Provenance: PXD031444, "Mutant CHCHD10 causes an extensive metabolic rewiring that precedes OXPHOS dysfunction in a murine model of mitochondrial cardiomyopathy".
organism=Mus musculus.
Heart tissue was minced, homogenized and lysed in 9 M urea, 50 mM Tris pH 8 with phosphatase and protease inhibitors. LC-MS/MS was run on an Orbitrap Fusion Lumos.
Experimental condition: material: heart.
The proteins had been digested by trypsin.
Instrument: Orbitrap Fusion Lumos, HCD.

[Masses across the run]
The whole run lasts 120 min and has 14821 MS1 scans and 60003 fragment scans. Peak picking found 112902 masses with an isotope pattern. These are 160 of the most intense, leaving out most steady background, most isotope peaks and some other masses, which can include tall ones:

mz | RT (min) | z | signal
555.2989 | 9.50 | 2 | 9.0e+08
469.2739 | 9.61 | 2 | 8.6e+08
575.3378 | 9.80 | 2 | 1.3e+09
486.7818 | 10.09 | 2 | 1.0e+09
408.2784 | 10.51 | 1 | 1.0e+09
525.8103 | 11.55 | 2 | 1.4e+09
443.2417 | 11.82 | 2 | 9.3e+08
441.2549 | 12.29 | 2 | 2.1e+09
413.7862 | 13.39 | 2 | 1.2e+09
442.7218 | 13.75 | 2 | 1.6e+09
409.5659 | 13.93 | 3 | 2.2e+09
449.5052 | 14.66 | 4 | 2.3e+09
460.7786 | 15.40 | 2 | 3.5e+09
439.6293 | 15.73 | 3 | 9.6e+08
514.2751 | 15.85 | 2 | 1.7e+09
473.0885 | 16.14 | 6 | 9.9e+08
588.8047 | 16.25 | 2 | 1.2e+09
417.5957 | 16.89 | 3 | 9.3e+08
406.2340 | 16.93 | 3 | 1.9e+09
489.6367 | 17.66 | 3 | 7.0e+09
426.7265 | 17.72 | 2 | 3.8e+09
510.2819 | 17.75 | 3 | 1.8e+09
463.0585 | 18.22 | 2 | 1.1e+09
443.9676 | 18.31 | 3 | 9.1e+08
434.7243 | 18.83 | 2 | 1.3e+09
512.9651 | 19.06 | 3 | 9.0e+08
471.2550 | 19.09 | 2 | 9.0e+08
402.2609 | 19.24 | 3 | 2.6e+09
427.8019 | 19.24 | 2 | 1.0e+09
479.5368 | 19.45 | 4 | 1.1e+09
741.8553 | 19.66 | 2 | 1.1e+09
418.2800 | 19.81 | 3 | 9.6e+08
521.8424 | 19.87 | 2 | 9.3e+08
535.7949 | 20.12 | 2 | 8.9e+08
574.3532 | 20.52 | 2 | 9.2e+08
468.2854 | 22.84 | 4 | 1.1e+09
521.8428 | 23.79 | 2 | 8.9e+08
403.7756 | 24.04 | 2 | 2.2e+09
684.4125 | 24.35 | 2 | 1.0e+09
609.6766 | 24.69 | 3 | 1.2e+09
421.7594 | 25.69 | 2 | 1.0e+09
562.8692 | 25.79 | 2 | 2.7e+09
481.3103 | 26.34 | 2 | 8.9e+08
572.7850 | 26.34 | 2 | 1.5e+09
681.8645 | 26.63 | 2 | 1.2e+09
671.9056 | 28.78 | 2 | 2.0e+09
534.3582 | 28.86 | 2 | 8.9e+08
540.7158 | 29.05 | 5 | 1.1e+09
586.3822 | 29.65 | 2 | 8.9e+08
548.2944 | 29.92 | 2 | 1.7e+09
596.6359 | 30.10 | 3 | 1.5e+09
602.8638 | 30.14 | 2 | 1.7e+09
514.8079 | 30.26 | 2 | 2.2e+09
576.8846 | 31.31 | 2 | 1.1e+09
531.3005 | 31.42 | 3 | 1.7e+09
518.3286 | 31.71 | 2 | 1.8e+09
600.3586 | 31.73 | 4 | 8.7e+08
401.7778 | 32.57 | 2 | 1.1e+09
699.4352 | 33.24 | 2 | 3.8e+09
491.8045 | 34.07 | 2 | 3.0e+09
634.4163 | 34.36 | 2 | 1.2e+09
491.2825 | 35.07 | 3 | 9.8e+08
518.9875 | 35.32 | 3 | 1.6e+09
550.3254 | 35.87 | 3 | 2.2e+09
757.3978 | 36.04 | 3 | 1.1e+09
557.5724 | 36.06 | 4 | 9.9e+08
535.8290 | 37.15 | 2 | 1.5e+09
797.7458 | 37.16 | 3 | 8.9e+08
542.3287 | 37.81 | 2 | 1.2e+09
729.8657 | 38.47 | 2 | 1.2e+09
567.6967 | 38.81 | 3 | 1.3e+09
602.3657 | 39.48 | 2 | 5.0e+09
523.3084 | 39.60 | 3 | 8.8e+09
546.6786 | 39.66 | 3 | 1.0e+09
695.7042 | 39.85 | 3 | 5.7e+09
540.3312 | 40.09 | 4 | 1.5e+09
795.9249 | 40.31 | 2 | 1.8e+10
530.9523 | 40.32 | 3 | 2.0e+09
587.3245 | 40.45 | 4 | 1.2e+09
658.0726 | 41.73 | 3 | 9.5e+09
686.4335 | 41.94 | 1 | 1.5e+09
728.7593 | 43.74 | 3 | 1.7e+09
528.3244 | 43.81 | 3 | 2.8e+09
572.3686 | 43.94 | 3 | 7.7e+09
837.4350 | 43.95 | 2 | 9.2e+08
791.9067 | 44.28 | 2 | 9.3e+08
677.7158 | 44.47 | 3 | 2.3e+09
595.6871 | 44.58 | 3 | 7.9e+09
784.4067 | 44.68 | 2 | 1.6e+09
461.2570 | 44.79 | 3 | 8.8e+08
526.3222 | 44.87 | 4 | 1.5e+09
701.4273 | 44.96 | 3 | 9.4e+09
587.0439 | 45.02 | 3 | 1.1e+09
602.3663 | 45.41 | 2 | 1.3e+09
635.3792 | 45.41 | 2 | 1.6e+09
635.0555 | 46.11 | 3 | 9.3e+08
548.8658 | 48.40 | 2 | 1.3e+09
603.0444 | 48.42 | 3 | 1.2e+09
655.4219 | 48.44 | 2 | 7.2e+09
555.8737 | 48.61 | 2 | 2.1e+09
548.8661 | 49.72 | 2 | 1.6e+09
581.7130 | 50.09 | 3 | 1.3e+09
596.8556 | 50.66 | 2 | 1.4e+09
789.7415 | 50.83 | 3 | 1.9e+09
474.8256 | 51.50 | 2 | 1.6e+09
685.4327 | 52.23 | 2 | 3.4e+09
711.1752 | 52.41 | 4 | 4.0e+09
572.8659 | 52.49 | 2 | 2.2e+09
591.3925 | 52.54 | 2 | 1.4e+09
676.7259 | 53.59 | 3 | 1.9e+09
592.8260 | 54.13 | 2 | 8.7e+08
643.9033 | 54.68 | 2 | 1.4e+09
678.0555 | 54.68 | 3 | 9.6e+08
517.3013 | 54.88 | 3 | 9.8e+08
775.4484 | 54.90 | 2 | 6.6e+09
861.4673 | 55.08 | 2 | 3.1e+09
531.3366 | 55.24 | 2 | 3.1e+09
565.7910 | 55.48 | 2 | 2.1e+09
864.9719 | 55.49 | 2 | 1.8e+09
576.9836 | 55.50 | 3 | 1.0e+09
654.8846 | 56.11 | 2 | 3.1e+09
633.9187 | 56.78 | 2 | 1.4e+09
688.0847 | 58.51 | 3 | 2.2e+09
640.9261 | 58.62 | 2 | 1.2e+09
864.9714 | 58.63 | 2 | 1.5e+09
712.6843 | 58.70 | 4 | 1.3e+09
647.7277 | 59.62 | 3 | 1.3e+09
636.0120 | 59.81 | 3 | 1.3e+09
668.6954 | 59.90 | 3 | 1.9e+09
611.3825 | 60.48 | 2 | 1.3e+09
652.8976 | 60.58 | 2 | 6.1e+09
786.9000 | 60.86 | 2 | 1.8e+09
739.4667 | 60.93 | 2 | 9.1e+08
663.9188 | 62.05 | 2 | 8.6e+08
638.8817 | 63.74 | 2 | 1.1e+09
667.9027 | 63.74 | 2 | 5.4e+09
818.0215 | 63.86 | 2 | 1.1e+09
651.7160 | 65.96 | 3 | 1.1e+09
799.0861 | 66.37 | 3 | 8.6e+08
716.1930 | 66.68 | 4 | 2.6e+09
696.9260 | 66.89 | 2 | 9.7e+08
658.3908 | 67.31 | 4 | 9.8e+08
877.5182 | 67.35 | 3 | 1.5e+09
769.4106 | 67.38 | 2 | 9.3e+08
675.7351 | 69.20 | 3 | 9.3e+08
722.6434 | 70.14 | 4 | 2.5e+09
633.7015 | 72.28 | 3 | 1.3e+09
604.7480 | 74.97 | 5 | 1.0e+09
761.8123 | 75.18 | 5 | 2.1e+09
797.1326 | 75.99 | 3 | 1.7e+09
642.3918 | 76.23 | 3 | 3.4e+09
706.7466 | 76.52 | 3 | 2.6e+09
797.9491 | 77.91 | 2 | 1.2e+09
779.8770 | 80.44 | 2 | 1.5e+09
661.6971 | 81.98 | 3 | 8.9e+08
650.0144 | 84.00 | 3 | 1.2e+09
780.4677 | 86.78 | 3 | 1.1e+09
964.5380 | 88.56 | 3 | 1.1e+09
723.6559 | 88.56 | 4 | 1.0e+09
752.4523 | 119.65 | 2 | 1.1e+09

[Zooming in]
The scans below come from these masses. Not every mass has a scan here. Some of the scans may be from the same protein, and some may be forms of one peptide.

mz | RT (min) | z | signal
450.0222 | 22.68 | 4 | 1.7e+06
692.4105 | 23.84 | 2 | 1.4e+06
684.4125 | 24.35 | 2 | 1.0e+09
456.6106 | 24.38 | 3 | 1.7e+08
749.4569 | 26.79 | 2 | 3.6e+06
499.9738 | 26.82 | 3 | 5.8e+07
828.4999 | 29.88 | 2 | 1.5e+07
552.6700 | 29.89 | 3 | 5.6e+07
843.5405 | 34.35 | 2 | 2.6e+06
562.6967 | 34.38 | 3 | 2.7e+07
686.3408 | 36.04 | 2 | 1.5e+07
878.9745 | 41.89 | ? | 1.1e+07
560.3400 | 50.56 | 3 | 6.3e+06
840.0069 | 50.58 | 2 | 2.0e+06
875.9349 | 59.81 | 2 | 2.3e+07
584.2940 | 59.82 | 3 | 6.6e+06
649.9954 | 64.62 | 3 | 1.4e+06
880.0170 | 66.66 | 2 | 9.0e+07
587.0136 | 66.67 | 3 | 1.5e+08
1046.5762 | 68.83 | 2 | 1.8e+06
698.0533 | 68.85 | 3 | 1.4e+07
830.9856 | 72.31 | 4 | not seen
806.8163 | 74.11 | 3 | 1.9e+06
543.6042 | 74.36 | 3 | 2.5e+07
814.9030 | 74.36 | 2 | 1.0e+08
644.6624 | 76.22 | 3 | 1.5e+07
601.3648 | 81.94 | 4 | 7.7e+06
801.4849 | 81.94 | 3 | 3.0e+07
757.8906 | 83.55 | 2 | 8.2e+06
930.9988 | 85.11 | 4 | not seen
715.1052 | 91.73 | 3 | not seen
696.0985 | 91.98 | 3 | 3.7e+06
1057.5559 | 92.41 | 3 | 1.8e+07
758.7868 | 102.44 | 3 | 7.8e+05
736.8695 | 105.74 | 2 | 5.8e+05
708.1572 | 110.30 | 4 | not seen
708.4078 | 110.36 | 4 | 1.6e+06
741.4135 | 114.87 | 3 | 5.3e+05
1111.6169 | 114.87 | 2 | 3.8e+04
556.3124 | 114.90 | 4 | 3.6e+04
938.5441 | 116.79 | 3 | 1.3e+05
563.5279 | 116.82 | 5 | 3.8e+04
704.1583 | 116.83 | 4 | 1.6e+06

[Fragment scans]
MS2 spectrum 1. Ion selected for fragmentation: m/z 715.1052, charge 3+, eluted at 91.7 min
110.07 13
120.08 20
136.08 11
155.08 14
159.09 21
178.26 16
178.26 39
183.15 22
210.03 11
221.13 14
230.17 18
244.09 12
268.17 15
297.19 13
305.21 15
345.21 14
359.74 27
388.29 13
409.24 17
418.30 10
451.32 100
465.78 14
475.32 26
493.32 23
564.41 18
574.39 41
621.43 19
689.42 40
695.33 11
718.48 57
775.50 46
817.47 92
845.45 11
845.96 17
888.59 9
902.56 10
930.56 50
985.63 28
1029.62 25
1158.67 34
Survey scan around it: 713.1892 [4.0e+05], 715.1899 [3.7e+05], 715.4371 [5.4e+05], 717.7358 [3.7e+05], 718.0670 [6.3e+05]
Possible peptides:
#1 [+304.2071]-GLVDQLVEPLGPGIK[+304.2071] (98%)
From: Trifunctional enzyme subunit alpha, mitochondrial (Hadha, Q8BMS1)
Peak assignments:
155.08: int. GP
244.09: int. DQ
268.17: int. PLG
305.21: tag ion
359.74: y4^2
451.32: y1
475.32: b2
493.32: y7^2
564.41: y2
574.39: b3
621.43: y3
689.42: b4
718.48: y4
775.50: y5
817.47: b5
888.59: y6
902.56: a6
930.56: b6
985.63: y7
1029.62: b7
1158.67: b8

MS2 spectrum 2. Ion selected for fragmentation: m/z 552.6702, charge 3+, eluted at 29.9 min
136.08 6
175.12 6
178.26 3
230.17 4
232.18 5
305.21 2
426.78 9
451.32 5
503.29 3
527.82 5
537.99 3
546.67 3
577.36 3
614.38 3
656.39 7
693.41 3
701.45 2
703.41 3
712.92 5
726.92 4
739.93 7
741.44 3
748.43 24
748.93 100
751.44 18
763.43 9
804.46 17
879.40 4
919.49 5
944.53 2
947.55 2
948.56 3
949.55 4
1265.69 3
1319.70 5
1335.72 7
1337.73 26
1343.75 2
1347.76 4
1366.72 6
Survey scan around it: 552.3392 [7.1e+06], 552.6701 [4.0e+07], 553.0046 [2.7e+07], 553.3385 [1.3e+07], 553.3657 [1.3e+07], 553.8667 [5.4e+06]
Possible peptides:
#1 [+304.2071]-K[+304.2071]DTTVTGLGR (99%)
From: Trifunctional enzyme subunit alpha, mitochondrial (Hadha, Q8BMS1)
Peak assignments:
175.12: y1
305.21: tag ion
426.78: b2^2
503.29: y5
527.82: b4^2
546.67: prec-H2O^3
577.36: b5^2
656.39: b7^2
703.41: y7
741.44: b9^2
804.46: y8
919.49: y9

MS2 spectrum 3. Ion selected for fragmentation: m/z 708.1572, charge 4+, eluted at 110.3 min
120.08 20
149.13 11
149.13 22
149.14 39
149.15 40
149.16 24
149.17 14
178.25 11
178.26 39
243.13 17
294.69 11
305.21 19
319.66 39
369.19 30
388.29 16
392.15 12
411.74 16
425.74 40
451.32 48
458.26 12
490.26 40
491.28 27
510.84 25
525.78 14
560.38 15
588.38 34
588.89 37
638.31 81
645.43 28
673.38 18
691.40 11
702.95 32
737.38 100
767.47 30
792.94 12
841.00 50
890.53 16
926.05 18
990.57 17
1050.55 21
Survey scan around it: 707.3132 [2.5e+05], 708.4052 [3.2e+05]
Possible peptides:
#1 [+304.2071]-ADM[+15.9949]VIEAVFEDLGVK[+304.2071]HK[+304.2071] (99%)
From: Trifunctional enzyme subunit alpha, mitochondrial (Hadha, Q8BMS1)
Peak assignments:
120.08: F immonium
243.13: int. IE
294.69: y2^2
305.21: tag ion
392.15: int. FED
451.32: y1
491.28: b2
510.84: y3^2
560.38: y4^2
588.38: y2
588.89: y5^2
638.31: b3
645.43: y6^2
673.38: b4-CH4SO
702.95: y7^2
737.38: b4
767.47: y8^2
841.00: y9^2
890.53: y10^2
926.05: y11^2
990.57: y12^2
1050.55: b7

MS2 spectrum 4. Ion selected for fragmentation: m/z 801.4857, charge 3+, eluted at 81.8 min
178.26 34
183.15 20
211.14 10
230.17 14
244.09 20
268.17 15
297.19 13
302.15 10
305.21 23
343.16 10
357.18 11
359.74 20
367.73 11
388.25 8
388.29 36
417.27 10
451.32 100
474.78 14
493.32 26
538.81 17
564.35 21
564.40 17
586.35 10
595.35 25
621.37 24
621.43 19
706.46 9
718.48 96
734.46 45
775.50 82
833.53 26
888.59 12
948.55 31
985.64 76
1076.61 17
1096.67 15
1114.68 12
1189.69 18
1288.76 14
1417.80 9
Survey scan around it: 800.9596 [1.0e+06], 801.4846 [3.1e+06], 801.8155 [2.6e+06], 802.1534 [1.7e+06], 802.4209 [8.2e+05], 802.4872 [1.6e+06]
Compared with scan 1, this peptide measures about 259.14 Da heavier. The peaks in common include scan 1's y2, y3, y4, y4^2, y5, y6, y7 and y7^2. Shifted by that mass: scan 1's b2 to 734.46 (b4 here), b3 to 833.53 (b5 here), b4 to 948.55 (b6 here), b5 to 1076.61 (b7 here), b6 to 1189.69 (b8 here).
Possible peptides:
#1 K[+304.2071]MGLVDQLVEPLGPGIK[+304.2071] (98%)
From: Trifunctional enzyme subunit alpha, mitochondrial (Hadha, Q8BMS1)
Peak assignments:
183.15: int. PL-CO
211.14: int. PL
244.09: int. DQ
268.17: int. PLG
302.15: int. MGL
305.21: tag ion
343.16: int. VDQ
357.18: int. DQL
359.74: y4^2
367.73: b4^2
388.25: y5^2
417.27: b5^2
451.32: y1
474.78: b6^2
493.32: y7^2
538.81: b7^2
564.35: b2
564.40: y2
586.35: b8-H2O^2
595.35: b8^2
621.37: b3
621.43: y3
706.46: a4
718.48: y4
734.46: b4
775.50: y5
833.53: b5
888.59: y6
948.55: b6
985.64: y7
1076.61: b7
1096.67: y8-H2O
1114.68: y8
1189.69: b8
1288.76: b9
1417.80: b10

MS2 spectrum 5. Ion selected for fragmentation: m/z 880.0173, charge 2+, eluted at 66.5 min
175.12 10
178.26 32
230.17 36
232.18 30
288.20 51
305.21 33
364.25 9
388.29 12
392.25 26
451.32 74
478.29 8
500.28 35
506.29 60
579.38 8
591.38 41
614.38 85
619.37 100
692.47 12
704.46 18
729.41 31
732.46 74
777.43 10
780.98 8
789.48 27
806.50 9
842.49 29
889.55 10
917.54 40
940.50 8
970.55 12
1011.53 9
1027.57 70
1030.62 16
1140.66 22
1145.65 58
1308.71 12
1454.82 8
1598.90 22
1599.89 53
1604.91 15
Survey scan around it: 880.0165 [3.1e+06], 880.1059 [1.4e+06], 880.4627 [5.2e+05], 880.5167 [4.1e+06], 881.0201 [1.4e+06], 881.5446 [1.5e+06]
Possible peptides:
#1 [+304.2071]-SNLIGQLDYK[+304.2071] (99%)
From: Trifunctional enzyme subunit alpha, mitochondrial (Hadha, Q8BMS1)
Peak assignments:
305.21: tag ion
364.25: a1
392.25: b1
451.32: y1
478.29: a2
506.29: b2
591.38: a3
614.38: y2
619.37: b3
704.46: a4
729.41: y3
732.46: b4
789.48: b5
842.49: y4
889.55: a6
917.54: b6
970.55: y5
1027.57: y6
1030.62: b7
1140.66: y7
1145.65: b8
1308.71: b9

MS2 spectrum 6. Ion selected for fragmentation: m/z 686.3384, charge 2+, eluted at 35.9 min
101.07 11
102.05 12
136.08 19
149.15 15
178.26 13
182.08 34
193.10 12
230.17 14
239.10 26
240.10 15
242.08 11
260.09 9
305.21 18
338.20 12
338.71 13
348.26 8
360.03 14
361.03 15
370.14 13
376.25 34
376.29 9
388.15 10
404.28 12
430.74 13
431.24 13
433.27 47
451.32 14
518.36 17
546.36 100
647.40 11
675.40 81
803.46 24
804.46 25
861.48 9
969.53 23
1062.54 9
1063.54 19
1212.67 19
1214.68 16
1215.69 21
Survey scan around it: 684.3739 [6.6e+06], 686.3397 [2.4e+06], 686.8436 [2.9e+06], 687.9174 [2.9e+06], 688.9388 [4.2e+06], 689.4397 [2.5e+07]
Possible peptides:
#1 [+304.2071]-AGLEQGSDAGY (99%)
From: Trifunctional enzyme subunit alpha, mitochondrial (Hadha, Q8BMS1)
Peak assignments:
101.07: Q immonium
102.05: E immonium
136.08: Y immonium
182.08: y1
239.10: y2
242.08: int. GSD-H2O
260.09: int. GSD
305.21: tag ion
348.26: a1
376.25: b1
388.15: int. QGSD
433.27: b2
518.36: a3
546.36: b3
647.40: a4
675.40: b4
803.46: b5
1062.54: b8

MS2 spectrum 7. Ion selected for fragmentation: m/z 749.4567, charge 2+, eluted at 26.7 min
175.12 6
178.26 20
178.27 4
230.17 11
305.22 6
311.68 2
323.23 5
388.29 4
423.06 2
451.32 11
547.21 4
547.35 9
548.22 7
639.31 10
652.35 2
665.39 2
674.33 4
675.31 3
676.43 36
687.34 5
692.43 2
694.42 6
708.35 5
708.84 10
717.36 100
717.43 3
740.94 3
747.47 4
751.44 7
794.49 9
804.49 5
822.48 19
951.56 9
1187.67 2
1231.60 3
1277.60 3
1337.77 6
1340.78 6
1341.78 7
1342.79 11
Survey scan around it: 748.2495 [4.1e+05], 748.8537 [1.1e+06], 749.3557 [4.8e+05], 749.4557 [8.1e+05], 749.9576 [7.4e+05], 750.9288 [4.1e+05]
Possible peptides:
#1 NK[+304.2071]FGAPQK[+304.2071] (99%)
From: Trifunctional enzyme subunit alpha, mitochondrial (Hadha, Q8BMS1)
Peak assignments:
305.22: tag ion
451.32: y1
547.35: b2
676.43: y3
692.43: y7^2
694.42: b3
740.94: prec-NH3^2
747.47: y4
751.44: b4
794.49: a5
804.49: y5
822.48: b5
951.56: y6

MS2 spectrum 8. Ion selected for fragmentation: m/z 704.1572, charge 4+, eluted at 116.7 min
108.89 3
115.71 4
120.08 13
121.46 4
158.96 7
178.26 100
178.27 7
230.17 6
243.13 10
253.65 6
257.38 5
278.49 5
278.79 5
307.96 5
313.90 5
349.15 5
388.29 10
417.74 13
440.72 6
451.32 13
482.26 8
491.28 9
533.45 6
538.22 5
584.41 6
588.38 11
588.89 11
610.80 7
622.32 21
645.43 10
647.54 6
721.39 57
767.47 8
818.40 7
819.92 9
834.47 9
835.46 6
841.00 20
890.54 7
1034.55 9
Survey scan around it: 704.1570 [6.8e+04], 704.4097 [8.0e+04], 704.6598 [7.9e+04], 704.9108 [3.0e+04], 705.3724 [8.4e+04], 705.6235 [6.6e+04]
Relative to scan 3, the neutral mass is about 16.00 Da lighter. Recurring here: scan 3's b2, y1, y2, y5^2, y6^2, y8^2, y9^2 and y10^2. Moved by the same mass: scan 3's b3 to 622.32, b4 to 721.39, b7 to 1034.55.
Possible peptides:
#1 [+304.2071]-ADMVIEAVFEDLGVK[+304.2071]HK[+304.2071] (99%)
From: Trifunctional enzyme subunit alpha, mitochondrial (Hadha, Q8BMS1)
Peak assignments:
120.08: F immonium
243.13: int. IE
451.32: y1
491.28: b2
588.38: y2
588.89: y5^2
622.32: b3
645.43: y6^2
721.39: b4
767.47: y8^2
834.47: b5
841.00: y9^2
890.54: y10^2
1034.55: b7

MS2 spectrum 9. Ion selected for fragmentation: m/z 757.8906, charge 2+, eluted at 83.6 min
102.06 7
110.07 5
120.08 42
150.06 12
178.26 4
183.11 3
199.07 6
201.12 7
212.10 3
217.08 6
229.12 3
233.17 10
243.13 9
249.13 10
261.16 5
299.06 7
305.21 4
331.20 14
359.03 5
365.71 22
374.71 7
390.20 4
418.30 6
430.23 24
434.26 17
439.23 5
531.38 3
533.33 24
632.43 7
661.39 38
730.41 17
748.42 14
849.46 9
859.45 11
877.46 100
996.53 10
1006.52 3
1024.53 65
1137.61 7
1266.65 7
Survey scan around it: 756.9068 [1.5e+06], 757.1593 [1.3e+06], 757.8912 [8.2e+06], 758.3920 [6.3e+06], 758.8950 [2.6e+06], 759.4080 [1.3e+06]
Possible peptides:
#1 [+304.2071]-EVQSEFIEVM (99%)
From: Trifunctional enzyme subunit alpha, mitochondrial (Hadha, Q8BMS1)
Peak assignments:
102.06: E immonium
120.08: F immonium
150.06: y1
199.07: int. SE-H2O
201.12: int. EV-CO
217.08: int. SE
229.12: int. EV
233.17: int. FI-CO
243.13: int. IE
249.13: y2
261.16: int. FI
305.21: tag ion
390.20: int. EFI
434.26: b1
533.33: b2
661.39: b3
730.41: b4-H2O
748.42: b4
849.46: a5
859.45: b5-H2O
877.46: b5
996.53: a6
1006.52: b6-H2O
1024.53: b6
1137.61: b7
1266.65: b8

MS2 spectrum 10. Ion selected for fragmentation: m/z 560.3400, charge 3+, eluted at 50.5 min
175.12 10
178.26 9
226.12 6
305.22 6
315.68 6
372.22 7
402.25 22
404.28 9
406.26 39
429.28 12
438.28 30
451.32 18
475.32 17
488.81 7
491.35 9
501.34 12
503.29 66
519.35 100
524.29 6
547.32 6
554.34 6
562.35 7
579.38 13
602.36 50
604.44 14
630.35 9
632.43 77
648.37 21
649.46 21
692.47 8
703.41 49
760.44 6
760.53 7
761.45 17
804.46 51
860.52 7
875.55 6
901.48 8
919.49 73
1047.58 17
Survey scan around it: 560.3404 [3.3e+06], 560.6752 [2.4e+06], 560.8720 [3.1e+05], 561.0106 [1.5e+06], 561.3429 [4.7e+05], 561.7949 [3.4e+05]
Compared with scan 2, this peptide measures about 23.01 Da heavier. Recurring here: that scan's y1, y5, y7, y8 and y9. Shifted by that mass, divided by the ion's charge: scan 2's b2^2 to 438.28 (b5^2 here).
Possible peptides:
#1 TLLK[+304.2071]DTTVTGLGR (99%)
From: Trifunctional enzyme subunit alpha, mitochondrial (Hadha, Q8BMS1)
Peak assignments:
175.12: y1
305.22: tag ion
402.25: y4
429.28: b5-H2O^2
438.28: b5^2
488.81: b6^2
503.29: y5
554.34: prec-H2O^3
602.36: y6
703.41: y7
760.53: b4
804.46: y8
875.55: b5
901.48: y9-H2O
919.49: y9

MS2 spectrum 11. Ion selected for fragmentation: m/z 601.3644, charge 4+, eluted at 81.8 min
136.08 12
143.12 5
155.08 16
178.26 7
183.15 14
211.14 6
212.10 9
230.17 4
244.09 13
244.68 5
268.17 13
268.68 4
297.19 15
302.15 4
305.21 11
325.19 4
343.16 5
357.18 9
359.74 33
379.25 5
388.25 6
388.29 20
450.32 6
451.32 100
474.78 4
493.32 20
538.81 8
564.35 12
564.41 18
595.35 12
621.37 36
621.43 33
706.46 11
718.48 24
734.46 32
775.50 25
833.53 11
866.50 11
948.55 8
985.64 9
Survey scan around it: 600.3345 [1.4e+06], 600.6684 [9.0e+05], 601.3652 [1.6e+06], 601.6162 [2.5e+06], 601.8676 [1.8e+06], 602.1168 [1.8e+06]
Same neutral mass as scan 4, in a different charge state and at about the same time. The peaks in common include scan 4's y2, y3, y4, y4^2, y5, y5^2, y7 and y7^2.
Possible peptides:
#1 K[+304.2071]MGLVDQLVEPLGPGIK[+304.2071] (95%)
From: Trifunctional enzyme subunit alpha, mitochondrial (Hadha, Q8BMS1)
Peak assignments:
155.08: int. GP
183.15: int. PL-CO
211.14: int. PL
212.10: int. GPG
244.09: int. DQ
268.17: int. PLG
302.15: int. MGL
305.21: tag ion
325.19: int. LGPG
343.16: int. VDQ
357.18: int. DQL
359.74: y4^2
388.25: y5^2
451.32: y1
474.78: b6^2
493.32: y7^2
538.81: b7^2
564.35: b2
564.41: y2
595.35: b8^2
621.37: b3
621.43: y3
706.46: a4
718.48: y4
734.46: b4
775.50: y5
833.53: b5
948.55: b6
985.64: y7

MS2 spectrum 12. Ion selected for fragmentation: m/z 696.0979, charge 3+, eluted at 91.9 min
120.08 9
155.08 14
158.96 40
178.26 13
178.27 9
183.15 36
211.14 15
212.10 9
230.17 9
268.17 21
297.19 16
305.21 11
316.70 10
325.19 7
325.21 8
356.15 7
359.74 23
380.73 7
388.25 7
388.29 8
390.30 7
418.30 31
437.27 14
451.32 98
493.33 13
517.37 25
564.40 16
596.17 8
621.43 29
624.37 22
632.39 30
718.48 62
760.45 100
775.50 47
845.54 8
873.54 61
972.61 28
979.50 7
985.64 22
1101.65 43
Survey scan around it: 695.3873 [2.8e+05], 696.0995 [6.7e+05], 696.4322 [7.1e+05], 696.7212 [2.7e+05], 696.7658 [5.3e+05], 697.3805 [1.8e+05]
Relative to scan 1, the neutral mass is about 57.02 Da lighter. Shared peaks include scan 1's y1, y2, y3, y4, y4^2, y5, y7 and y7^2. Moved by the same mass: that scan's b2 to 418.30 (b1 here), b3 to 517.37 (b2 here), b4 to 632.39 (b3 here), b5 to 760.45 (b4 here), b6 to 873.54 (b5 here).
Possible peptides:
#1 [+304.2071]-LVDQLVEPLGPGIK[+304.2071] (99%)
From: Trifunctional enzyme subunit alpha, mitochondrial (Hadha, Q8BMS1)
Peak assignments:
155.08: int. GP
183.15: int. PL-CO
211.14: int. PL
212.10: int. GPG
268.17: int. PLG
305.21: tag ion
325.19: int. LGPG
359.74: y4^2
388.25: y5^2
390.30: a1
418.30: b1
451.32: y1
493.33: y7^2
517.37: b2
564.40: y2
621.43: y3
632.39: b3
718.48: y4
760.45: b4
775.50: y5
845.54: a5
873.54: b5
972.61: b6
985.64: y7
1101.65: b7

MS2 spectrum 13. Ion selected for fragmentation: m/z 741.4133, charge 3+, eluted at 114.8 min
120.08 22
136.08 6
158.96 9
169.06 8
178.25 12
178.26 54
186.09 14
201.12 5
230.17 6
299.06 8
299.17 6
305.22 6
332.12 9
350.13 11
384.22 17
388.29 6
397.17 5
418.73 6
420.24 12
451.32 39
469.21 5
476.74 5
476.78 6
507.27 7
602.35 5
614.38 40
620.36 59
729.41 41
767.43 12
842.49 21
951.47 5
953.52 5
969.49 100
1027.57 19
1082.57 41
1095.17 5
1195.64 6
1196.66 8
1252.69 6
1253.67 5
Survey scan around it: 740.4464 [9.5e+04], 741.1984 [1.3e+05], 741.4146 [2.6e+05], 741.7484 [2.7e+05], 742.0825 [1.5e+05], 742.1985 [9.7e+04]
Compared with scan 5, the neutral mass is about 463.20 Da heavier. Shared peaks include that scan's y1, y2, y3, y4 and y6. Shifted by that mass: scan 5's b2 to 969.49 (b6 here), b3 to 1082.57 (b7 here), b4 to 1195.64 (b8 here).
Possible peptides:
#1 [+304.2071]-DSIFSN[+0.9840]LIGQLDYK[+304.2071] (98%)
From: Trifunctional enzyme subunit alpha, mitochondrial (Hadha, Q8BMS1)
Peak assignments:
120.08: F immonium
136.08: Y immonium
186.09: int. GQ
201.12: int. SI
299.17: int. IGQ
305.22: tag ion
332.12: int. FSN[+0.9840]-H2O
350.13: int. FSN[+0.9840]
420.24: b1
451.32: y1
476.78: y5-H2O^2
507.27: b2
602.35: b3-H2O
614.38: y2
620.36: b3
729.41: y3
767.43: b4
842.49: y4
951.47: b6-H2O
953.52: y5-NH3
969.49: b6
1027.57: y6
1082.57: b7
1195.64: b8

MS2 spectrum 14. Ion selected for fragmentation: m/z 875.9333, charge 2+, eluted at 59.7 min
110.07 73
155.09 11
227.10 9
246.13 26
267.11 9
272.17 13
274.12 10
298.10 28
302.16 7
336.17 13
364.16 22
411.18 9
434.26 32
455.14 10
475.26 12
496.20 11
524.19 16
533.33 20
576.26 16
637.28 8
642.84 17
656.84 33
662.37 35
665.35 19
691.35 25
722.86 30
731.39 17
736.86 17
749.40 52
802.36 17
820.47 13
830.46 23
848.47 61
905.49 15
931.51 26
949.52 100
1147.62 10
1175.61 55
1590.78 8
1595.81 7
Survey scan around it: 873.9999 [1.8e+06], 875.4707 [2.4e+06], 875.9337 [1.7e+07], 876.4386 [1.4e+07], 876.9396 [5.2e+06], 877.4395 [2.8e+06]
Possible peptides:
#1 [+304.2071]-EVESVTPEHC[+57.0215]IF (99%)
From: Trifunctional enzyme subunit alpha, mitochondrial (Hadha, Q8BMS1)
Peak assignments:
110.07: H immonium
227.10: int. PE
246.13: int. C[+57.0215]I-CO
267.11: int. EH
274.12: int. C[+57.0215]I
298.10: int. HC[+57.0215]
364.16: int. PEH
411.18: int. HC[+57.0215]I
434.26: b1
524.19: int. PEHC[+57.0215]
533.33: b2
576.26: y4
637.28: int. PEHC[+57.0215]I
656.84: b9^2
662.37: b3
731.39: b4-H2O
736.86: b10^2
749.40: b4
802.36: y6
820.47: a5
830.46: b5-H2O
848.47: b5
931.51: b6-H2O
949.52: b6
1147.62: a8
1175.61: b8

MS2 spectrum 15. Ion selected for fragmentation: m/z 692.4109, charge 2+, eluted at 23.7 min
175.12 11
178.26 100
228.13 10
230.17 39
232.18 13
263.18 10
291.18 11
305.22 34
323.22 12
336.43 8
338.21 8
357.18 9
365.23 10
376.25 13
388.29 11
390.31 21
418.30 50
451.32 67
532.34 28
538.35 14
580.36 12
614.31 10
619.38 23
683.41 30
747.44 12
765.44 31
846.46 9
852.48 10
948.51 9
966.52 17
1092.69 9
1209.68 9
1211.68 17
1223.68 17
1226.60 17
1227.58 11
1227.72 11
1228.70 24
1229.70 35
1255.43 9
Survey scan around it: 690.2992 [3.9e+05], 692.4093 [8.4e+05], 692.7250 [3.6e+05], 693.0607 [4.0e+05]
Possible peptides:
#1 [+304.2071]-INSP[+15.9949]NSK[+304.2071] (75%)
From: Trifunctional enzyme subunit alpha, mitochondrial (Hadha, Q8BMS1), if the peptide is right
Peak assignments:
305.22: tag ion
390.31: a1
418.30: b1
451.32: y1
532.34: b2
538.35: y2
619.38: b3
683.41: prec-H2O^2
747.44: y4-H2O
765.44: y4
846.46: b5
852.48: y5
948.51: y6-H2O
966.52: y6

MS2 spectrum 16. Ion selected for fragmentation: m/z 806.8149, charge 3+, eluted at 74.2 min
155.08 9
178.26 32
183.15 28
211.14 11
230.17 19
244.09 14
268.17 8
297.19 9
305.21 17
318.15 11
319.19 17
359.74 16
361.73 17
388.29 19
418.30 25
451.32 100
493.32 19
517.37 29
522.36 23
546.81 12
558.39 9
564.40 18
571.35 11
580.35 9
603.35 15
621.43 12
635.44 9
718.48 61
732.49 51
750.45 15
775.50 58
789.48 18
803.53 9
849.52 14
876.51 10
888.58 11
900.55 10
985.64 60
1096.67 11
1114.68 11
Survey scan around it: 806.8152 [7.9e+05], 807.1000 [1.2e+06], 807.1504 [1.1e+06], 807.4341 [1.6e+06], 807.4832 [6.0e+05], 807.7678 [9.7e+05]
Relative to scan 4, this peptide measures about 15.99 Da heavier. Recurring here: scan 4's y3, y4, y4^2, y5, y6, y7, y7^2 and y8. Moved by the same mass, divided by the ion's charge: that scan's b2 to 580.35, b4 to 750.45, b5 to 849.52, b7^2 to 546.81, b8^2 to 603.35.
Possible peptides:
#1 K[+304.2071]M[+15.9949]GLVDQLVEPLGPGIK[+304.2071] (80%)
#2 [+304.2071]-KM[+15.9949]GLVDQLVEPLGPGIK[+304.2071] (15%)
From: Trifunctional enzyme subunit alpha, mitochondrial (Hadha, Q8BMS1)
Peak assignments (first sequence):
155.08: int. GP
183.15: int. PL-CO
211.14: int. PL
244.09: int. DQ
268.17: int. PLG
305.21: tag ion
318.15: int. M[+15.9949]GL
319.19: b3^2
359.74: y4^2
451.32: y1
493.32: y7^2
546.81: b7^2
564.40: y2
580.35: b2
603.35: b8^2
621.43: y3
718.48: y4
750.45: b4
775.50: y5
849.52: b5
888.58: y6
900.55: b6-CH4SO
985.64: y7
1096.67: y8-H2O
1114.68: y8

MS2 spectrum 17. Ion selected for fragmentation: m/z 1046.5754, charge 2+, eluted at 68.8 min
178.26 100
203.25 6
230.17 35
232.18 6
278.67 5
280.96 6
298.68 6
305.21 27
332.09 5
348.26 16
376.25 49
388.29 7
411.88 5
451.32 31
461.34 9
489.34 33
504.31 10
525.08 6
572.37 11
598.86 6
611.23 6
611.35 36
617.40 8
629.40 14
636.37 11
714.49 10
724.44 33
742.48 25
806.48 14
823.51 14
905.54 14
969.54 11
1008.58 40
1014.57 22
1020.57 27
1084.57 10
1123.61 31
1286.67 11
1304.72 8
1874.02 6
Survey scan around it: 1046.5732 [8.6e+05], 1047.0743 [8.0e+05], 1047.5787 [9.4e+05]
Possible peptides:
#1 [+304.2071]-ALM[+15.9949]GLYN[+0.9840]GQVLC[+57.0215]K[+304.2071] (99%)
From: Trifunctional enzyme subunit alpha, mitochondrial (Hadha, Q8BMS1)
Peak assignments:
305.21: tag ion
348.26: a1
376.25: b1
451.32: y1
461.34: a2
489.34: b2
572.37: b3-CH4SO
611.35: y2
629.40: b4-CH4SO
636.37: b3
724.44: y3
742.48: b5-CH4SO
806.48: b5
823.51: y4
905.54: b6-CH4SO
969.54: b6
1008.58: y6
1014.57: prec-CH4SO^2
1020.57: b7-CH4SO
1084.57: b7
1123.61: y7
1286.67: y8
1304.72: b10-CH4SO

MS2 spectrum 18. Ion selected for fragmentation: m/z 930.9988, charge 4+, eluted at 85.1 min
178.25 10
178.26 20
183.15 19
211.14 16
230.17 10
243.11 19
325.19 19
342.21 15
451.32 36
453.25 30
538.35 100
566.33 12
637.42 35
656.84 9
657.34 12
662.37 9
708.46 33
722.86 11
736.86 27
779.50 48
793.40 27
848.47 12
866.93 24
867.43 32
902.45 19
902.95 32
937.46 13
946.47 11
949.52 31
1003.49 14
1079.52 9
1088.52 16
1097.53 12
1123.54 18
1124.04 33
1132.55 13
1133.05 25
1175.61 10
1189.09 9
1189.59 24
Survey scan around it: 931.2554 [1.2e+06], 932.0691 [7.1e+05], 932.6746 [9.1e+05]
Compared with scan 14, the neutral mass is about 1970.11 Da heavier. The peaks in common include scan 14's b3, b5, b6, b8, b9^2 and b10^2.
Possible peptides:
#1 [+304.2071]-EVESVTPEHC[+57.0215]IFASNTSALPINQIAAVSK[+304.2071] (99%)
From: Trifunctional enzyme subunit alpha, mitochondrial (Hadha, Q8BMS1)
Peak assignments:
183.15: int. LP-CO
211.14: int. LP
243.11: int. NQ
325.19: int. PIN
451.32: y1
453.25: int. PINQ
538.35: y2
566.33: int. PINQI
637.42: y3
656.84: b9^2
657.34: b9^2 13C
662.37: b3
708.46: y4
736.86: b10^2
779.50: y5
793.40: b11^2
848.47: b5
866.93: b12^2
867.43: b12^2 13C
902.45: b13^2
902.95: b13^2 13C
949.52: b6
1088.52: b17-NH3^2
1123.54: b18-H2O^2
1124.04: b18-NH3^2
1132.55: b18^2
1133.05: b18^2 13C
1175.61: b8
1189.09: b19^2
1189.59: b19^2 13C

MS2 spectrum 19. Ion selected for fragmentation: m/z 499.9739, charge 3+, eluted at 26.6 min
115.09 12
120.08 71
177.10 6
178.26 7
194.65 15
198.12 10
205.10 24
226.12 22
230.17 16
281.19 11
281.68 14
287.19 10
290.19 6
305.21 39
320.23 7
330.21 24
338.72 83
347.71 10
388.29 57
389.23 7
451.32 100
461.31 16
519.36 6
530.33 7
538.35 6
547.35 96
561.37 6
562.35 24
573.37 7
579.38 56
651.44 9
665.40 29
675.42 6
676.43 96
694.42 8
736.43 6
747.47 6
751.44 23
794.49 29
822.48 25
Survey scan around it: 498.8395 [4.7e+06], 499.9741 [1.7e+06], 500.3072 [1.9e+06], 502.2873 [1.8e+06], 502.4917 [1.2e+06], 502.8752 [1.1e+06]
The same neutral mass as scan 7, at another charge and at about the same time. The peaks in common include that scan's b2, b3, b4, b5, y1, y3 and y4.
Possible peptides:
#1 NK[+304.2071]FGAPQK[+304.2071] (99%)
From: Trifunctional enzyme subunit alpha, mitochondrial (Hadha, Q8BMS1)
Peak assignments:
120.08: F immonium
177.10: int. FG-CO
198.12: int. PQ-CO
205.10: int. FG
226.12: int. PQ
281.68: y2-NH3^2
290.19: y2^2
305.21: tag ion
330.21: y3-NH3^2
338.72: y3^2
347.71: b3^2
451.32: y1
519.36: a2
530.33: b2-NH3
547.35: b2
561.37: y2-H2O
562.35: y2-NH3
579.38: y2
676.43: y3
694.42: b3
747.47: y4
751.44: b4
794.49: a5
822.48: b5

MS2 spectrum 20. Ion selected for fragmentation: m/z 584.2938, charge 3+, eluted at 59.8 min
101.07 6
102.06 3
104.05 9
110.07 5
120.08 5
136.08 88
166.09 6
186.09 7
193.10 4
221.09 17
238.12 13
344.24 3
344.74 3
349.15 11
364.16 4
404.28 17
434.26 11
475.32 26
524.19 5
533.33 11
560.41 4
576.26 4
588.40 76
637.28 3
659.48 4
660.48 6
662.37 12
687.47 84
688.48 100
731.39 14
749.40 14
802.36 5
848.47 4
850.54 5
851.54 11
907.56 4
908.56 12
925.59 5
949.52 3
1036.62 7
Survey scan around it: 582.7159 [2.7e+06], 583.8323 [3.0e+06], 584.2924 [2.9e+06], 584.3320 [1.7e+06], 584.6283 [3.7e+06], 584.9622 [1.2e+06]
Same neutral mass as scan 14, at another charge and at about the same time. Recurring here: scan 14's b1, b2, b3, b4, b5, b6, y4 and y6.
Possible peptides:
#1 [+304.2071]-EVESVTPEHC[+57.0215]IF (90%)
From: Trifunctional enzyme subunit alpha, mitochondrial (Hadha, Q8BMS1)
Peak assignments:
102.06: E immonium
110.07: H immonium
120.08: F immonium
166.09: y1
434.26: b1
533.33: b2
576.26: y4
662.37: b3
731.39: b4-H2O
749.40: b4
802.36: y6
848.47: b5
949.52: b6

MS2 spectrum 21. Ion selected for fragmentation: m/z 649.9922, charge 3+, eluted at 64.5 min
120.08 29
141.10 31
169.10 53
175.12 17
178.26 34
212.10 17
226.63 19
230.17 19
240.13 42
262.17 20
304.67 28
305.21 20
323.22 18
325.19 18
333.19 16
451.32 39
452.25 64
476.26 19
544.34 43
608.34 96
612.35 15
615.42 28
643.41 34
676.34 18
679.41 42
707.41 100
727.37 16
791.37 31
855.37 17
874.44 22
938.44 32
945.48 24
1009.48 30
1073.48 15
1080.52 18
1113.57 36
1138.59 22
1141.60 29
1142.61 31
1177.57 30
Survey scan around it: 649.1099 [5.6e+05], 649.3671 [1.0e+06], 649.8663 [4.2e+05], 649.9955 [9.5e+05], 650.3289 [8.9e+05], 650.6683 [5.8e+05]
Possible peptides:
#1 [+304.2071]-M[+15.9949]VGVPAAFDMM[+31.9898]LTGR (50%)
#2 [+304.2071]-M[+15.9949]VGVPAAFDM[+31.9898]MLTGR (40%)
From: Trifunctional enzyme subunit alpha, mitochondrial (Hadha, Q8BMS1)
Peak assignments (first sequence):
120.08: F immonium
175.12: y1
240.13: int. PAA
305.21: tag ion
325.19: int. GVPA
333.19: y3
452.25: b1
544.34: b3-CH4SO
608.34: b3
643.41: b4-CH4SO
679.41: a4
707.41: b4
855.37: y7
1073.48: y9

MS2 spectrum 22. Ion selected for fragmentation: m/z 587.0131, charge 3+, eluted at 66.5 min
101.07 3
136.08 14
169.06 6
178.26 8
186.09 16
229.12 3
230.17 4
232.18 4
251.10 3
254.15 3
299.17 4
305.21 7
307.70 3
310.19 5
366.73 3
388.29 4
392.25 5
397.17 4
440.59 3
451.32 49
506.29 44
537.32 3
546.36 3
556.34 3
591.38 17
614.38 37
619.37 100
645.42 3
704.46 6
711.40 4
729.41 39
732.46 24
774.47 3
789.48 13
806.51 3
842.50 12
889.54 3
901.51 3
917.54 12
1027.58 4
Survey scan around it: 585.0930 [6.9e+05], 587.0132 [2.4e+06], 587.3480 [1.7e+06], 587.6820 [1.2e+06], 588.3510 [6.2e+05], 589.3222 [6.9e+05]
Same neutral mass as scan 5, in a different charge state and at about the same time. Shared peaks include that scan's b4, b5, b6, y1, y2, y3, y4 and y6.
Possible peptides:
#1 [+304.2071]-SNLIGQLDYK[+304.2071] (99%)
From: Trifunctional enzyme subunit alpha, mitochondrial (Hadha, Q8BMS1)
Peak assignments:
101.07: Q immonium
136.08: Y immonium
186.09: int. GQ
229.12: int. LD
299.17: int. IGQ
305.21: tag ion
307.70: y2^2
392.25: b1
451.32: y1
506.29: b2
591.38: a3
614.38: y2
619.37: b3
704.46: a4
711.40: y3-H2O
729.41: y3
732.46: b4
789.48: b5
842.50: y4
889.54: a6
917.54: b6
1027.58: y6

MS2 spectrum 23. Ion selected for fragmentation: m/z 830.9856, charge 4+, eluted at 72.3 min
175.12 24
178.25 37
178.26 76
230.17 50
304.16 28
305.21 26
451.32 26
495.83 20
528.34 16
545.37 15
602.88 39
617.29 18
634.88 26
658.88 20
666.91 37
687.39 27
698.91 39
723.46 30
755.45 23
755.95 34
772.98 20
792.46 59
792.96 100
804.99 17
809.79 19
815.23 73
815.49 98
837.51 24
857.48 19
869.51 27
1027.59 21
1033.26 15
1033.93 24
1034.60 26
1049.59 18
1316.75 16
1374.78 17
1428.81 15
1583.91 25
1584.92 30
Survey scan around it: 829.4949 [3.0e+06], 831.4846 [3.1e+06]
Possible peptides:
#1 [+304.2071]-K[+304.2071]M[+15.9949]GLVDQLVEPLGPGIK[+304.2071]SPEER (99%)
From: Trifunctional enzyme subunit alpha, mitochondrial (Hadha, Q8BMS1)
Peak assignments:
175.12: y1
304.16: y2
305.21: tag ion
617.29: y5
634.88: b6^2
658.88: y9^2
687.39: y10^2
698.91: b7^2
755.45: b8^2
755.95: b8^2 13C
792.46: y12^2
792.96: y12^2 13C
804.99: b9^2
869.51: b10^2
1049.59: y6
1316.75: y9
1583.91: y12
1584.92: y12 13C

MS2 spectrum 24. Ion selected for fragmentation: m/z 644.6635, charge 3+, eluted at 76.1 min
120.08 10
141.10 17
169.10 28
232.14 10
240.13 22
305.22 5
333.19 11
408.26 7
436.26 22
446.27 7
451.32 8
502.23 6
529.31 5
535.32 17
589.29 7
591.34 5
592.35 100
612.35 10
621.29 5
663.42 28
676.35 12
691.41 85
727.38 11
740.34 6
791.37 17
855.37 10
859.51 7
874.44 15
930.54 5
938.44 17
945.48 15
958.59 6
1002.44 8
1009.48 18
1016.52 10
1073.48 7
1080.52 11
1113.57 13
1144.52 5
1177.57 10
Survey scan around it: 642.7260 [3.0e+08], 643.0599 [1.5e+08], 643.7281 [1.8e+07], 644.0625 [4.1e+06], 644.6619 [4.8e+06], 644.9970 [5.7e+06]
Possible peptides:
#1 [+304.2071]-MVGVPAAFDM[+15.9949]M[+15.9949]LTGR (99%)
From: Trifunctional enzyme subunit alpha, mitochondrial (Hadha, Q8BMS1)
Peak assignments:
120.08: F immonium
141.10: int. PA-CO
169.10: int. PA
232.14: y2
240.13: int. PAA
305.22: tag ion
333.19: y3
408.26: a1
436.26: b1
446.27: y4
502.23: int. PAAFD
529.31: y5-CH4SO
535.32: b2
589.29: y11-CH4SO^2
592.35: b3
621.29: y11^2
663.42: a4
676.35: y6-CH4SO
691.41: b4
740.34: y6
791.37: y7-CH4SO
855.37: y7
859.51: b6
930.54: b7
938.44: y8-CH4SO
1002.44: y8
1009.48: y9-CH4SO
1073.48: y9
1080.52: y10-CH4SO
1144.52: y10
1177.57: y11-CH4SO

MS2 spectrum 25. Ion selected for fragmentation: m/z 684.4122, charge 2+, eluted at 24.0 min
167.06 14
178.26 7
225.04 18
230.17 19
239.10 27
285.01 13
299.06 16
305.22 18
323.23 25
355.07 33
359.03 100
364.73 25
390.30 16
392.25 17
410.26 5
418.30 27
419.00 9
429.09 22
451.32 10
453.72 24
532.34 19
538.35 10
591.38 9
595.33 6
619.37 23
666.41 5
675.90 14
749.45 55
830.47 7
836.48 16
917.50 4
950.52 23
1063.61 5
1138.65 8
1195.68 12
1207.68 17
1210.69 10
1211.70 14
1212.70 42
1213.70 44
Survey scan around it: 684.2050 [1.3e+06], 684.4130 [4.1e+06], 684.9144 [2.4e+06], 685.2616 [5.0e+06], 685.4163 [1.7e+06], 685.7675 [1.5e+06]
Possible peptides:
#1 [+304.2071]-INSPNSK[+304.2071] (98%)
From: Trifunctional enzyme subunit alpha, mitochondrial (Hadha, Q8BMS1)
Peak assignments:
305.22: tag ion
390.30: a1
418.30: b1
451.32: y1
532.34: b2
538.35: y2
591.38: a3
619.37: b3
675.90: prec-NH3^2
749.45: y4
830.47: b5
836.48: y5
917.50: b6
950.52: y6

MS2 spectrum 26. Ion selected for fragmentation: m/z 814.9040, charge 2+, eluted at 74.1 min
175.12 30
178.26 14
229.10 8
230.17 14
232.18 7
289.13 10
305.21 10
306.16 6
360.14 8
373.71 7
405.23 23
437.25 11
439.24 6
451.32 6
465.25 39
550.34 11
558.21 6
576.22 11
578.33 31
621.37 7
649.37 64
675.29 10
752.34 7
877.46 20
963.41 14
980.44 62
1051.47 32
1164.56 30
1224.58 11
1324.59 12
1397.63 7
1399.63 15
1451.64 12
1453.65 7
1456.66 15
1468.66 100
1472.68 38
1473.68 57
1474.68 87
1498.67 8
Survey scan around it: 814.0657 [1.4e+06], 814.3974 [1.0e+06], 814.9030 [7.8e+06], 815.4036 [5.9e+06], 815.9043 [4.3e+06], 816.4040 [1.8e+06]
Possible peptides:
#1 [+304.2071]-C[+57.0215]LAPMMSEVMR (99%)
From: Trifunctional enzyme subunit alpha, mitochondrial (Hadha, Q8BMS1)
Peak assignments:
175.12: y1
229.10: int. PM
289.13: y2-NH3
305.21: tag ion
306.16: y2
360.14: int. PMM
405.23: y3
437.25: a1
465.25: b1
550.34: a2
576.22: int. PMMSE
578.33: b2
621.37: a3
649.37: b3
675.29: int. PMMSEV
752.34: y6
877.46: b5
963.41: y8-NH3
980.44: y8
1051.47: y9
1164.56: y10
1224.58: b8

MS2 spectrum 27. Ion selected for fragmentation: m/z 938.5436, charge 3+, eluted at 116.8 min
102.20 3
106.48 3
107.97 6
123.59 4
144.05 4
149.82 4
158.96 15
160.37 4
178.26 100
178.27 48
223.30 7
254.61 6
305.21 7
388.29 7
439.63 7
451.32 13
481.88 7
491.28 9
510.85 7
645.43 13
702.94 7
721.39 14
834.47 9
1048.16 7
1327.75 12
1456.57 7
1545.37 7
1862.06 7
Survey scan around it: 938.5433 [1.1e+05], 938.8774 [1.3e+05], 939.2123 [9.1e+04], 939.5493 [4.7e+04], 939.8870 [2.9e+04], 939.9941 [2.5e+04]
The same neutral mass as scan 8, at another charge and at about the same time. Shared peaks include that scan's b2, b4, b5, y1 and y6^2.
Possible peptides:
#1 [+304.2071]-ADMVIEAVFEDLGVK[+304.2071]HK[+304.2071] (90%)
From: Trifunctional enzyme subunit alpha, mitochondrial (Hadha, Q8BMS1)
Peak assignments:
305.21: tag ion
451.32: y1
491.28: b2
510.85: y3^2
645.43: y6^2
702.94: y7^2
721.39: b4
834.47: b5

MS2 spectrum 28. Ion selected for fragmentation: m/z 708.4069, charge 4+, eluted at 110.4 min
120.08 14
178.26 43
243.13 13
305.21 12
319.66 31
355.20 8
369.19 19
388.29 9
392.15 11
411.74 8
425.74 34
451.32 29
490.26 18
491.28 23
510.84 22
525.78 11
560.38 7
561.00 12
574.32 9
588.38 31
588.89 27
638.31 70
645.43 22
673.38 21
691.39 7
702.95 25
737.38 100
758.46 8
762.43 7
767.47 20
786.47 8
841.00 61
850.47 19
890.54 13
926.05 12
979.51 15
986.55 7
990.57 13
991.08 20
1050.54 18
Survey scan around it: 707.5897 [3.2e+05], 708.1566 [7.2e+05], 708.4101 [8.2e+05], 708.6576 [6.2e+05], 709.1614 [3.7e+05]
Possible peptides:
#1 [+304.2071]-ADM[+15.9949]VIEAVFEDLGVK[+304.2071]HK[+304.2071] picked at isotope +1 (99%)
From: Trifunctional enzyme subunit alpha, mitochondrial (Hadha, Q8BMS1)
Peak assignments:
120.08: F immonium
243.13: int. IE
305.21: tag ion
392.15: int. FED
451.32: y1
491.28: b2
510.84: y3^2
560.38: y4^2
561.00: y9^3
574.32: b3-CH4SO
588.38: y2
588.89: y5^2
638.31: b3
645.43: y6^2
673.38: b4-CH4SO
702.95: y7^2
737.38: b4
758.46: y8-H2O^2
767.47: y8^2
786.47: b5-CH4SO
841.00: y9^2
850.47: b5
890.54: y10^2
926.05: y11^2
979.51: b6
986.55: b7-CH4SO
990.57: y12^2
991.08: y12^2 13C
1050.54: b7

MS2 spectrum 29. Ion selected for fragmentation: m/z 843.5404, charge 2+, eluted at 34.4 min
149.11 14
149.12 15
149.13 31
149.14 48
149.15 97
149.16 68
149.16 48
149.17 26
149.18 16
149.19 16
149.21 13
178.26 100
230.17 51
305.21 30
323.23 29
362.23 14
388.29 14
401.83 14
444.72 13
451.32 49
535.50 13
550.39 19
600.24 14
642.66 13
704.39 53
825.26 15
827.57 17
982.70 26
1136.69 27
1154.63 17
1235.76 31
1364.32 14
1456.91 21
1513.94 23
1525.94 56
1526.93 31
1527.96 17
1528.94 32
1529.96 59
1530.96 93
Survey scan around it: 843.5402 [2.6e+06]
Possible peptides:
#1 [+304.2071]-GLNDK[+304.2071]VK[+304.2071] (90%)
From: Trifunctional enzyme subunit alpha, mitochondrial (Hadha, Q8BMS1)
Peak assignments:
305.21: tag ion
362.23: b1
451.32: y1
550.39: y2
704.39: b4
982.70: y3
1136.69: b5
1235.76: b6

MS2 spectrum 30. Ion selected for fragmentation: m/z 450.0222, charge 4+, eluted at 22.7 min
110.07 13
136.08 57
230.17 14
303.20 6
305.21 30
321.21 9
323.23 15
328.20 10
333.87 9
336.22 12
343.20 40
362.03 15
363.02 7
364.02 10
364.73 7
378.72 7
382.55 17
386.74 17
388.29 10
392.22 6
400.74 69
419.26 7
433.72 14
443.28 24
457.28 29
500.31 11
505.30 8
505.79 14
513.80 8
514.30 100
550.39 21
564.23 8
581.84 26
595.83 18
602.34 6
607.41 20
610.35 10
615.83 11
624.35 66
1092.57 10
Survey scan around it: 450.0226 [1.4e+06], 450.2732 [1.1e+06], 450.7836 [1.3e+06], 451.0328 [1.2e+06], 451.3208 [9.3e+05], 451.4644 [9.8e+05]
Possible peptides:
#1 [+304.2071]-TRTHINYGVK[+304.2071] (98%)
From: Trifunctional enzyme subunit alpha, mitochondrial (Hadha, Q8BMS1)
Peak assignments:
110.07: H immonium
136.08: Y immonium
305.21: tag ion
343.20: b6^3
392.22: b4-NH3^2
400.74: b4^2
457.28: b5^2
505.30: b6-H2O^2
505.79: b6-NH3^2
514.30: b6^2
550.39: y2
595.83: b7^2
607.41: y3
615.83: b8-NH3^2
624.35: b8^2

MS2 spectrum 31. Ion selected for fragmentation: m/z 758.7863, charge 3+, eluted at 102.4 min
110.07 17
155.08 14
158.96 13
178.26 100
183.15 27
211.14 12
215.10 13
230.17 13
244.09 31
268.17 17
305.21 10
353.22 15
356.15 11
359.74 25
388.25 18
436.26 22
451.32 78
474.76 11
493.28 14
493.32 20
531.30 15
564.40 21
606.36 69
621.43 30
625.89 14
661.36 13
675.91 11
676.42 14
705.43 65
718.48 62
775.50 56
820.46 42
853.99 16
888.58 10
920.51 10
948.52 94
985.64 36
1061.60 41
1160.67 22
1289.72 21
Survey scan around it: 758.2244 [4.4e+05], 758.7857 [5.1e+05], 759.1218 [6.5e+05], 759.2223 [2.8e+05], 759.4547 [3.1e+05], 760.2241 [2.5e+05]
Against scan 11, this peptide measures about 128.09 Da lighter. Recurring here: scan 11's y2, y3, y4, y4^2, y5, y5^2, y7 and y7^2. Shifted by that mass: that scan's b2 to 436.26 (b1 here), b3 to 493.28 (b2 here), b4 to 606.36 (b3 here), b5 to 705.43 (b4 here), b6 to 820.46 (b5 here).
Possible peptides:
#1 [+304.2071]-MGLVDQLVEPLGPGIK[+304.2071] (99%)
From: Trifunctional enzyme subunit alpha, mitochondrial (Hadha, Q8BMS1)
Peak assignments:
155.08: int. GP
183.15: int. PL-CO
211.14: int. PL
215.10: int. VD
244.09: int. DQ
268.17: int. PLG
305.21: tag ion
359.74: y4^2
388.25: y5^2
436.26: b1
451.32: y1
493.28: b2
493.32: y7^2
564.40: y2
606.36: b3
621.43: y3
705.43: b4
718.48: y4
775.50: y5
820.46: b5
888.58: y6
948.52: b6
985.64: y7
1061.60: b7
1160.67: b8
1289.72: b9

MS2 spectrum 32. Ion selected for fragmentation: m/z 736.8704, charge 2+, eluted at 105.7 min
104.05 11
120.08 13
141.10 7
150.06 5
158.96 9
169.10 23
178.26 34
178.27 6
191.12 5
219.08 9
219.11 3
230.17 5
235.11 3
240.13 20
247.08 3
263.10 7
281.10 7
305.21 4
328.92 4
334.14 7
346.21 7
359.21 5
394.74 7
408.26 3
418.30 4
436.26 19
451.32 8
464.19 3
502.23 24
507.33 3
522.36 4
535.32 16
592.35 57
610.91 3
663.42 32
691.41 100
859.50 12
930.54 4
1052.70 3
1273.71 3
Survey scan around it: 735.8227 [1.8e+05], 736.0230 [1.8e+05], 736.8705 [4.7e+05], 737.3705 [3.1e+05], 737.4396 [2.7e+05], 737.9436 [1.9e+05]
Against scan 24, this peptide measures about 459.24 Da lighter. The peaks in common include that scan's b1, b2, b3, b4, b6 and b7. Moved by the same mass: scan 24's y6 to 281.10 (y2 here).
Possible peptides:
#1 [+304.2071]-MVGVPAAFDMM (99%)
From: Trifunctional enzyme subunit alpha, mitochondrial (Hadha, Q8BMS1)
Peak assignments:
104.05: M immonium
120.08: F immonium
141.10: int. PA-CO
150.06: y1
169.10: int. PA
191.12: int. AF-CO
219.08: int. DM-CO
219.11: int. AF
235.11: int. FD-CO
240.13: int. PAA
247.08: int. DM
263.10: int. FD
281.10: y2
305.21: tag ion
334.14: int. AFD
408.26: a1
436.26: b1
502.23: int. PAAFD
507.33: a2
535.32: b2
592.35: b3
663.42: a4
691.41: b4
859.50: b6
930.54: b7

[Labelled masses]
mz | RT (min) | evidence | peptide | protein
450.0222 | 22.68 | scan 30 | [+304.2071]-TRTHINYGVK[+304.2071] | Hadha
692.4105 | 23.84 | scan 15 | [+304.2071]-INSP[+15.9949]NSK[+304.2071] (uncertain) | Hadha, if the peptide is right
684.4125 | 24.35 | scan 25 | [+304.2071]-INSPNSK[+304.2071] | Hadha
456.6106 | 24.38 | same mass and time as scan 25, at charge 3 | [+304.2071]-INSPNSK[+304.2071] | Hadha
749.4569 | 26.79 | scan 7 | NK[+304.2071]FGAPQK[+304.2071] | Hadha
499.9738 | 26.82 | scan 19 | NK[+304.2071]FGAPQK[+304.2071] | Hadha
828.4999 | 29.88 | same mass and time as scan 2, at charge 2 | [+304.2071]-K[+304.2071]DTTVTGLGR | Hadha
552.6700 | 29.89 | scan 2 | [+304.2071]-K[+304.2071]DTTVTGLGR | Hadha
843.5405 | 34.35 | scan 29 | [+304.2071]-GLNDK[+304.2071]VK[+304.2071] | Hadha
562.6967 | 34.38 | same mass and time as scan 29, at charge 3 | [+304.2071]-GLNDK[+304.2071]VK[+304.2071] | Hadha
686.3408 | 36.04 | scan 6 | [+304.2071]-AGLEQGSDAGY | Hadha
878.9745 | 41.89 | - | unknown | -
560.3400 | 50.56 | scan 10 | TLLK[+304.2071]DTTVTGLGR | Hadha
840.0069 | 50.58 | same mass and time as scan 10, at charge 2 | TLLK[+304.2071]DTTVTGLGR | Hadha
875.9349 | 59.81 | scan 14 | [+304.2071]-EVESVTPEHC[+57.0215]IF | Hadha
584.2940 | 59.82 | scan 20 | [+304.2071]-EVESVTPEHC[+57.0215]IF | Hadha
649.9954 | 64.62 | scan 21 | [+304.2071]-M[+15.9949]VGVPAAFDMM[+31.9898]LTGR (site uncertain) | Hadha
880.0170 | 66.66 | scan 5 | [+304.2071]-SNLIGQLDYK[+304.2071] | Hadha
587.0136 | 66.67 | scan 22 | [+304.2071]-SNLIGQLDYK[+304.2071] | Hadha
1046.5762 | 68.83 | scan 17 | [+304.2071]-ALM[+15.9949]GLYN[+0.9840]GQVLC[+57.0215]K[+304.2071] | Hadha
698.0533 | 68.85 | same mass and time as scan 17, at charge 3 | [+304.2071]-ALM[+15.9949]GLYN[+0.9840]GQVLC[+57.0215]K[+304.2071] | Hadha
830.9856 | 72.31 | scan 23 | [+304.2071]-K[+304.2071]M[+15.9949]GLVDQLVEPLGPGIK[+304.2071]SPEER | Hadha
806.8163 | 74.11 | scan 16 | K[+304.2071]M[+15.9949]GLVDQLVEPLGPGIK[+304.2071] (site uncertain) | Hadha
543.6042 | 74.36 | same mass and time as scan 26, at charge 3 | [+304.2071]-C[+57.0215]LAPMMSEVMR | Hadha
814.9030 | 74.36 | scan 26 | [+304.2071]-C[+57.0215]LAPMMSEVMR | Hadha
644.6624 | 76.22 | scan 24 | [+304.2071]-MVGVPAAFDM[+15.9949]M[+15.9949]LTGR | Hadha
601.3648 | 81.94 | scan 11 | K[+304.2071]MGLVDQLVEPLGPGIK[+304.2071] | Hadha
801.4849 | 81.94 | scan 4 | K[+304.2071]MGLVDQLVEPLGPGIK[+304.2071] | Hadha
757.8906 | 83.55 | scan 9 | [+304.2071]-EVQSEFIEVM | Hadha
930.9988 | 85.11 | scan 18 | [+304.2071]-EVESVTPEHC[+57.0215]IFASNTSALPINQIAAVSK[+304.2071] | Hadha
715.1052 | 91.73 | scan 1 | [+304.2071]-GLVDQLVEPLGPGIK[+304.2071] | Hadha
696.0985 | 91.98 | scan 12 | [+304.2071]-LVDQLVEPLGPGIK[+304.2071] | Hadha
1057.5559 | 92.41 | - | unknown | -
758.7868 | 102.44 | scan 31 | [+304.2071]-MGLVDQLVEPLGPGIK[+304.2071] | Hadha
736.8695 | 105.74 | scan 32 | [+304.2071]-MVGVPAAFDMM | Hadha
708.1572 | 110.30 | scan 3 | [+304.2071]-ADM[+15.9949]VIEAVFEDLGVK[+304.2071]HK[+304.2071] | Hadha
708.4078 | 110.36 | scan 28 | [+304.2071]-ADM[+15.9949]VIEAVFEDLGVK[+304.2071]HK[+304.2071] picked at isotope +1 | Hadha
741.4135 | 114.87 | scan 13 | [+304.2071]-DSIFSN[+0.9840]LIGQLDYK[+304.2071] | Hadha
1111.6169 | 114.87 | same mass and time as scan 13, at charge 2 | [+304.2071]-DSIFSN[+0.9840]LIGQLDYK[+304.2071] | Hadha
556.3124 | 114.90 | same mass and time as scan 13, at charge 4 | [+304.2071]-DSIFSN[+0.9840]LIGQLDYK[+304.2071] | Hadha
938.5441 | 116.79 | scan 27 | [+304.2071]-ADMVIEAVFEDLGVK[+304.2071]HK[+304.2071] | Hadha
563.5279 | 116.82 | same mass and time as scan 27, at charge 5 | [+304.2071]-ADMVIEAVFEDLGVK[+304.2071]HK[+304.2071] | Hadha
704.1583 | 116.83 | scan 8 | [+304.2071]-ADMVIEAVFEDLGVK[+304.2071]HK[+304.2071] | Hadha

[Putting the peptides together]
- Scans 1, 2, 3, 4, 5, 6, 7, 8, 9, 10, 11, 12, 13, 14, 16, 17, 18, 19, 20, 21, 22, 23, 24, 25, 26, 27, 28, 29, 30, 31 and 32: 22 peptides of Trifunctional enzyme subunit alpha, mitochondrial (Hadha, Q8BMS1). These scans cover residues 37-46, 54-60, 67-76, 191-205, 214-235, 310-320, 338-350, 352-359, 387-399, 407-413, 423-436, 441-457, 461-489 and 550-560 of its 763 residues. Scan 15 may belong here too.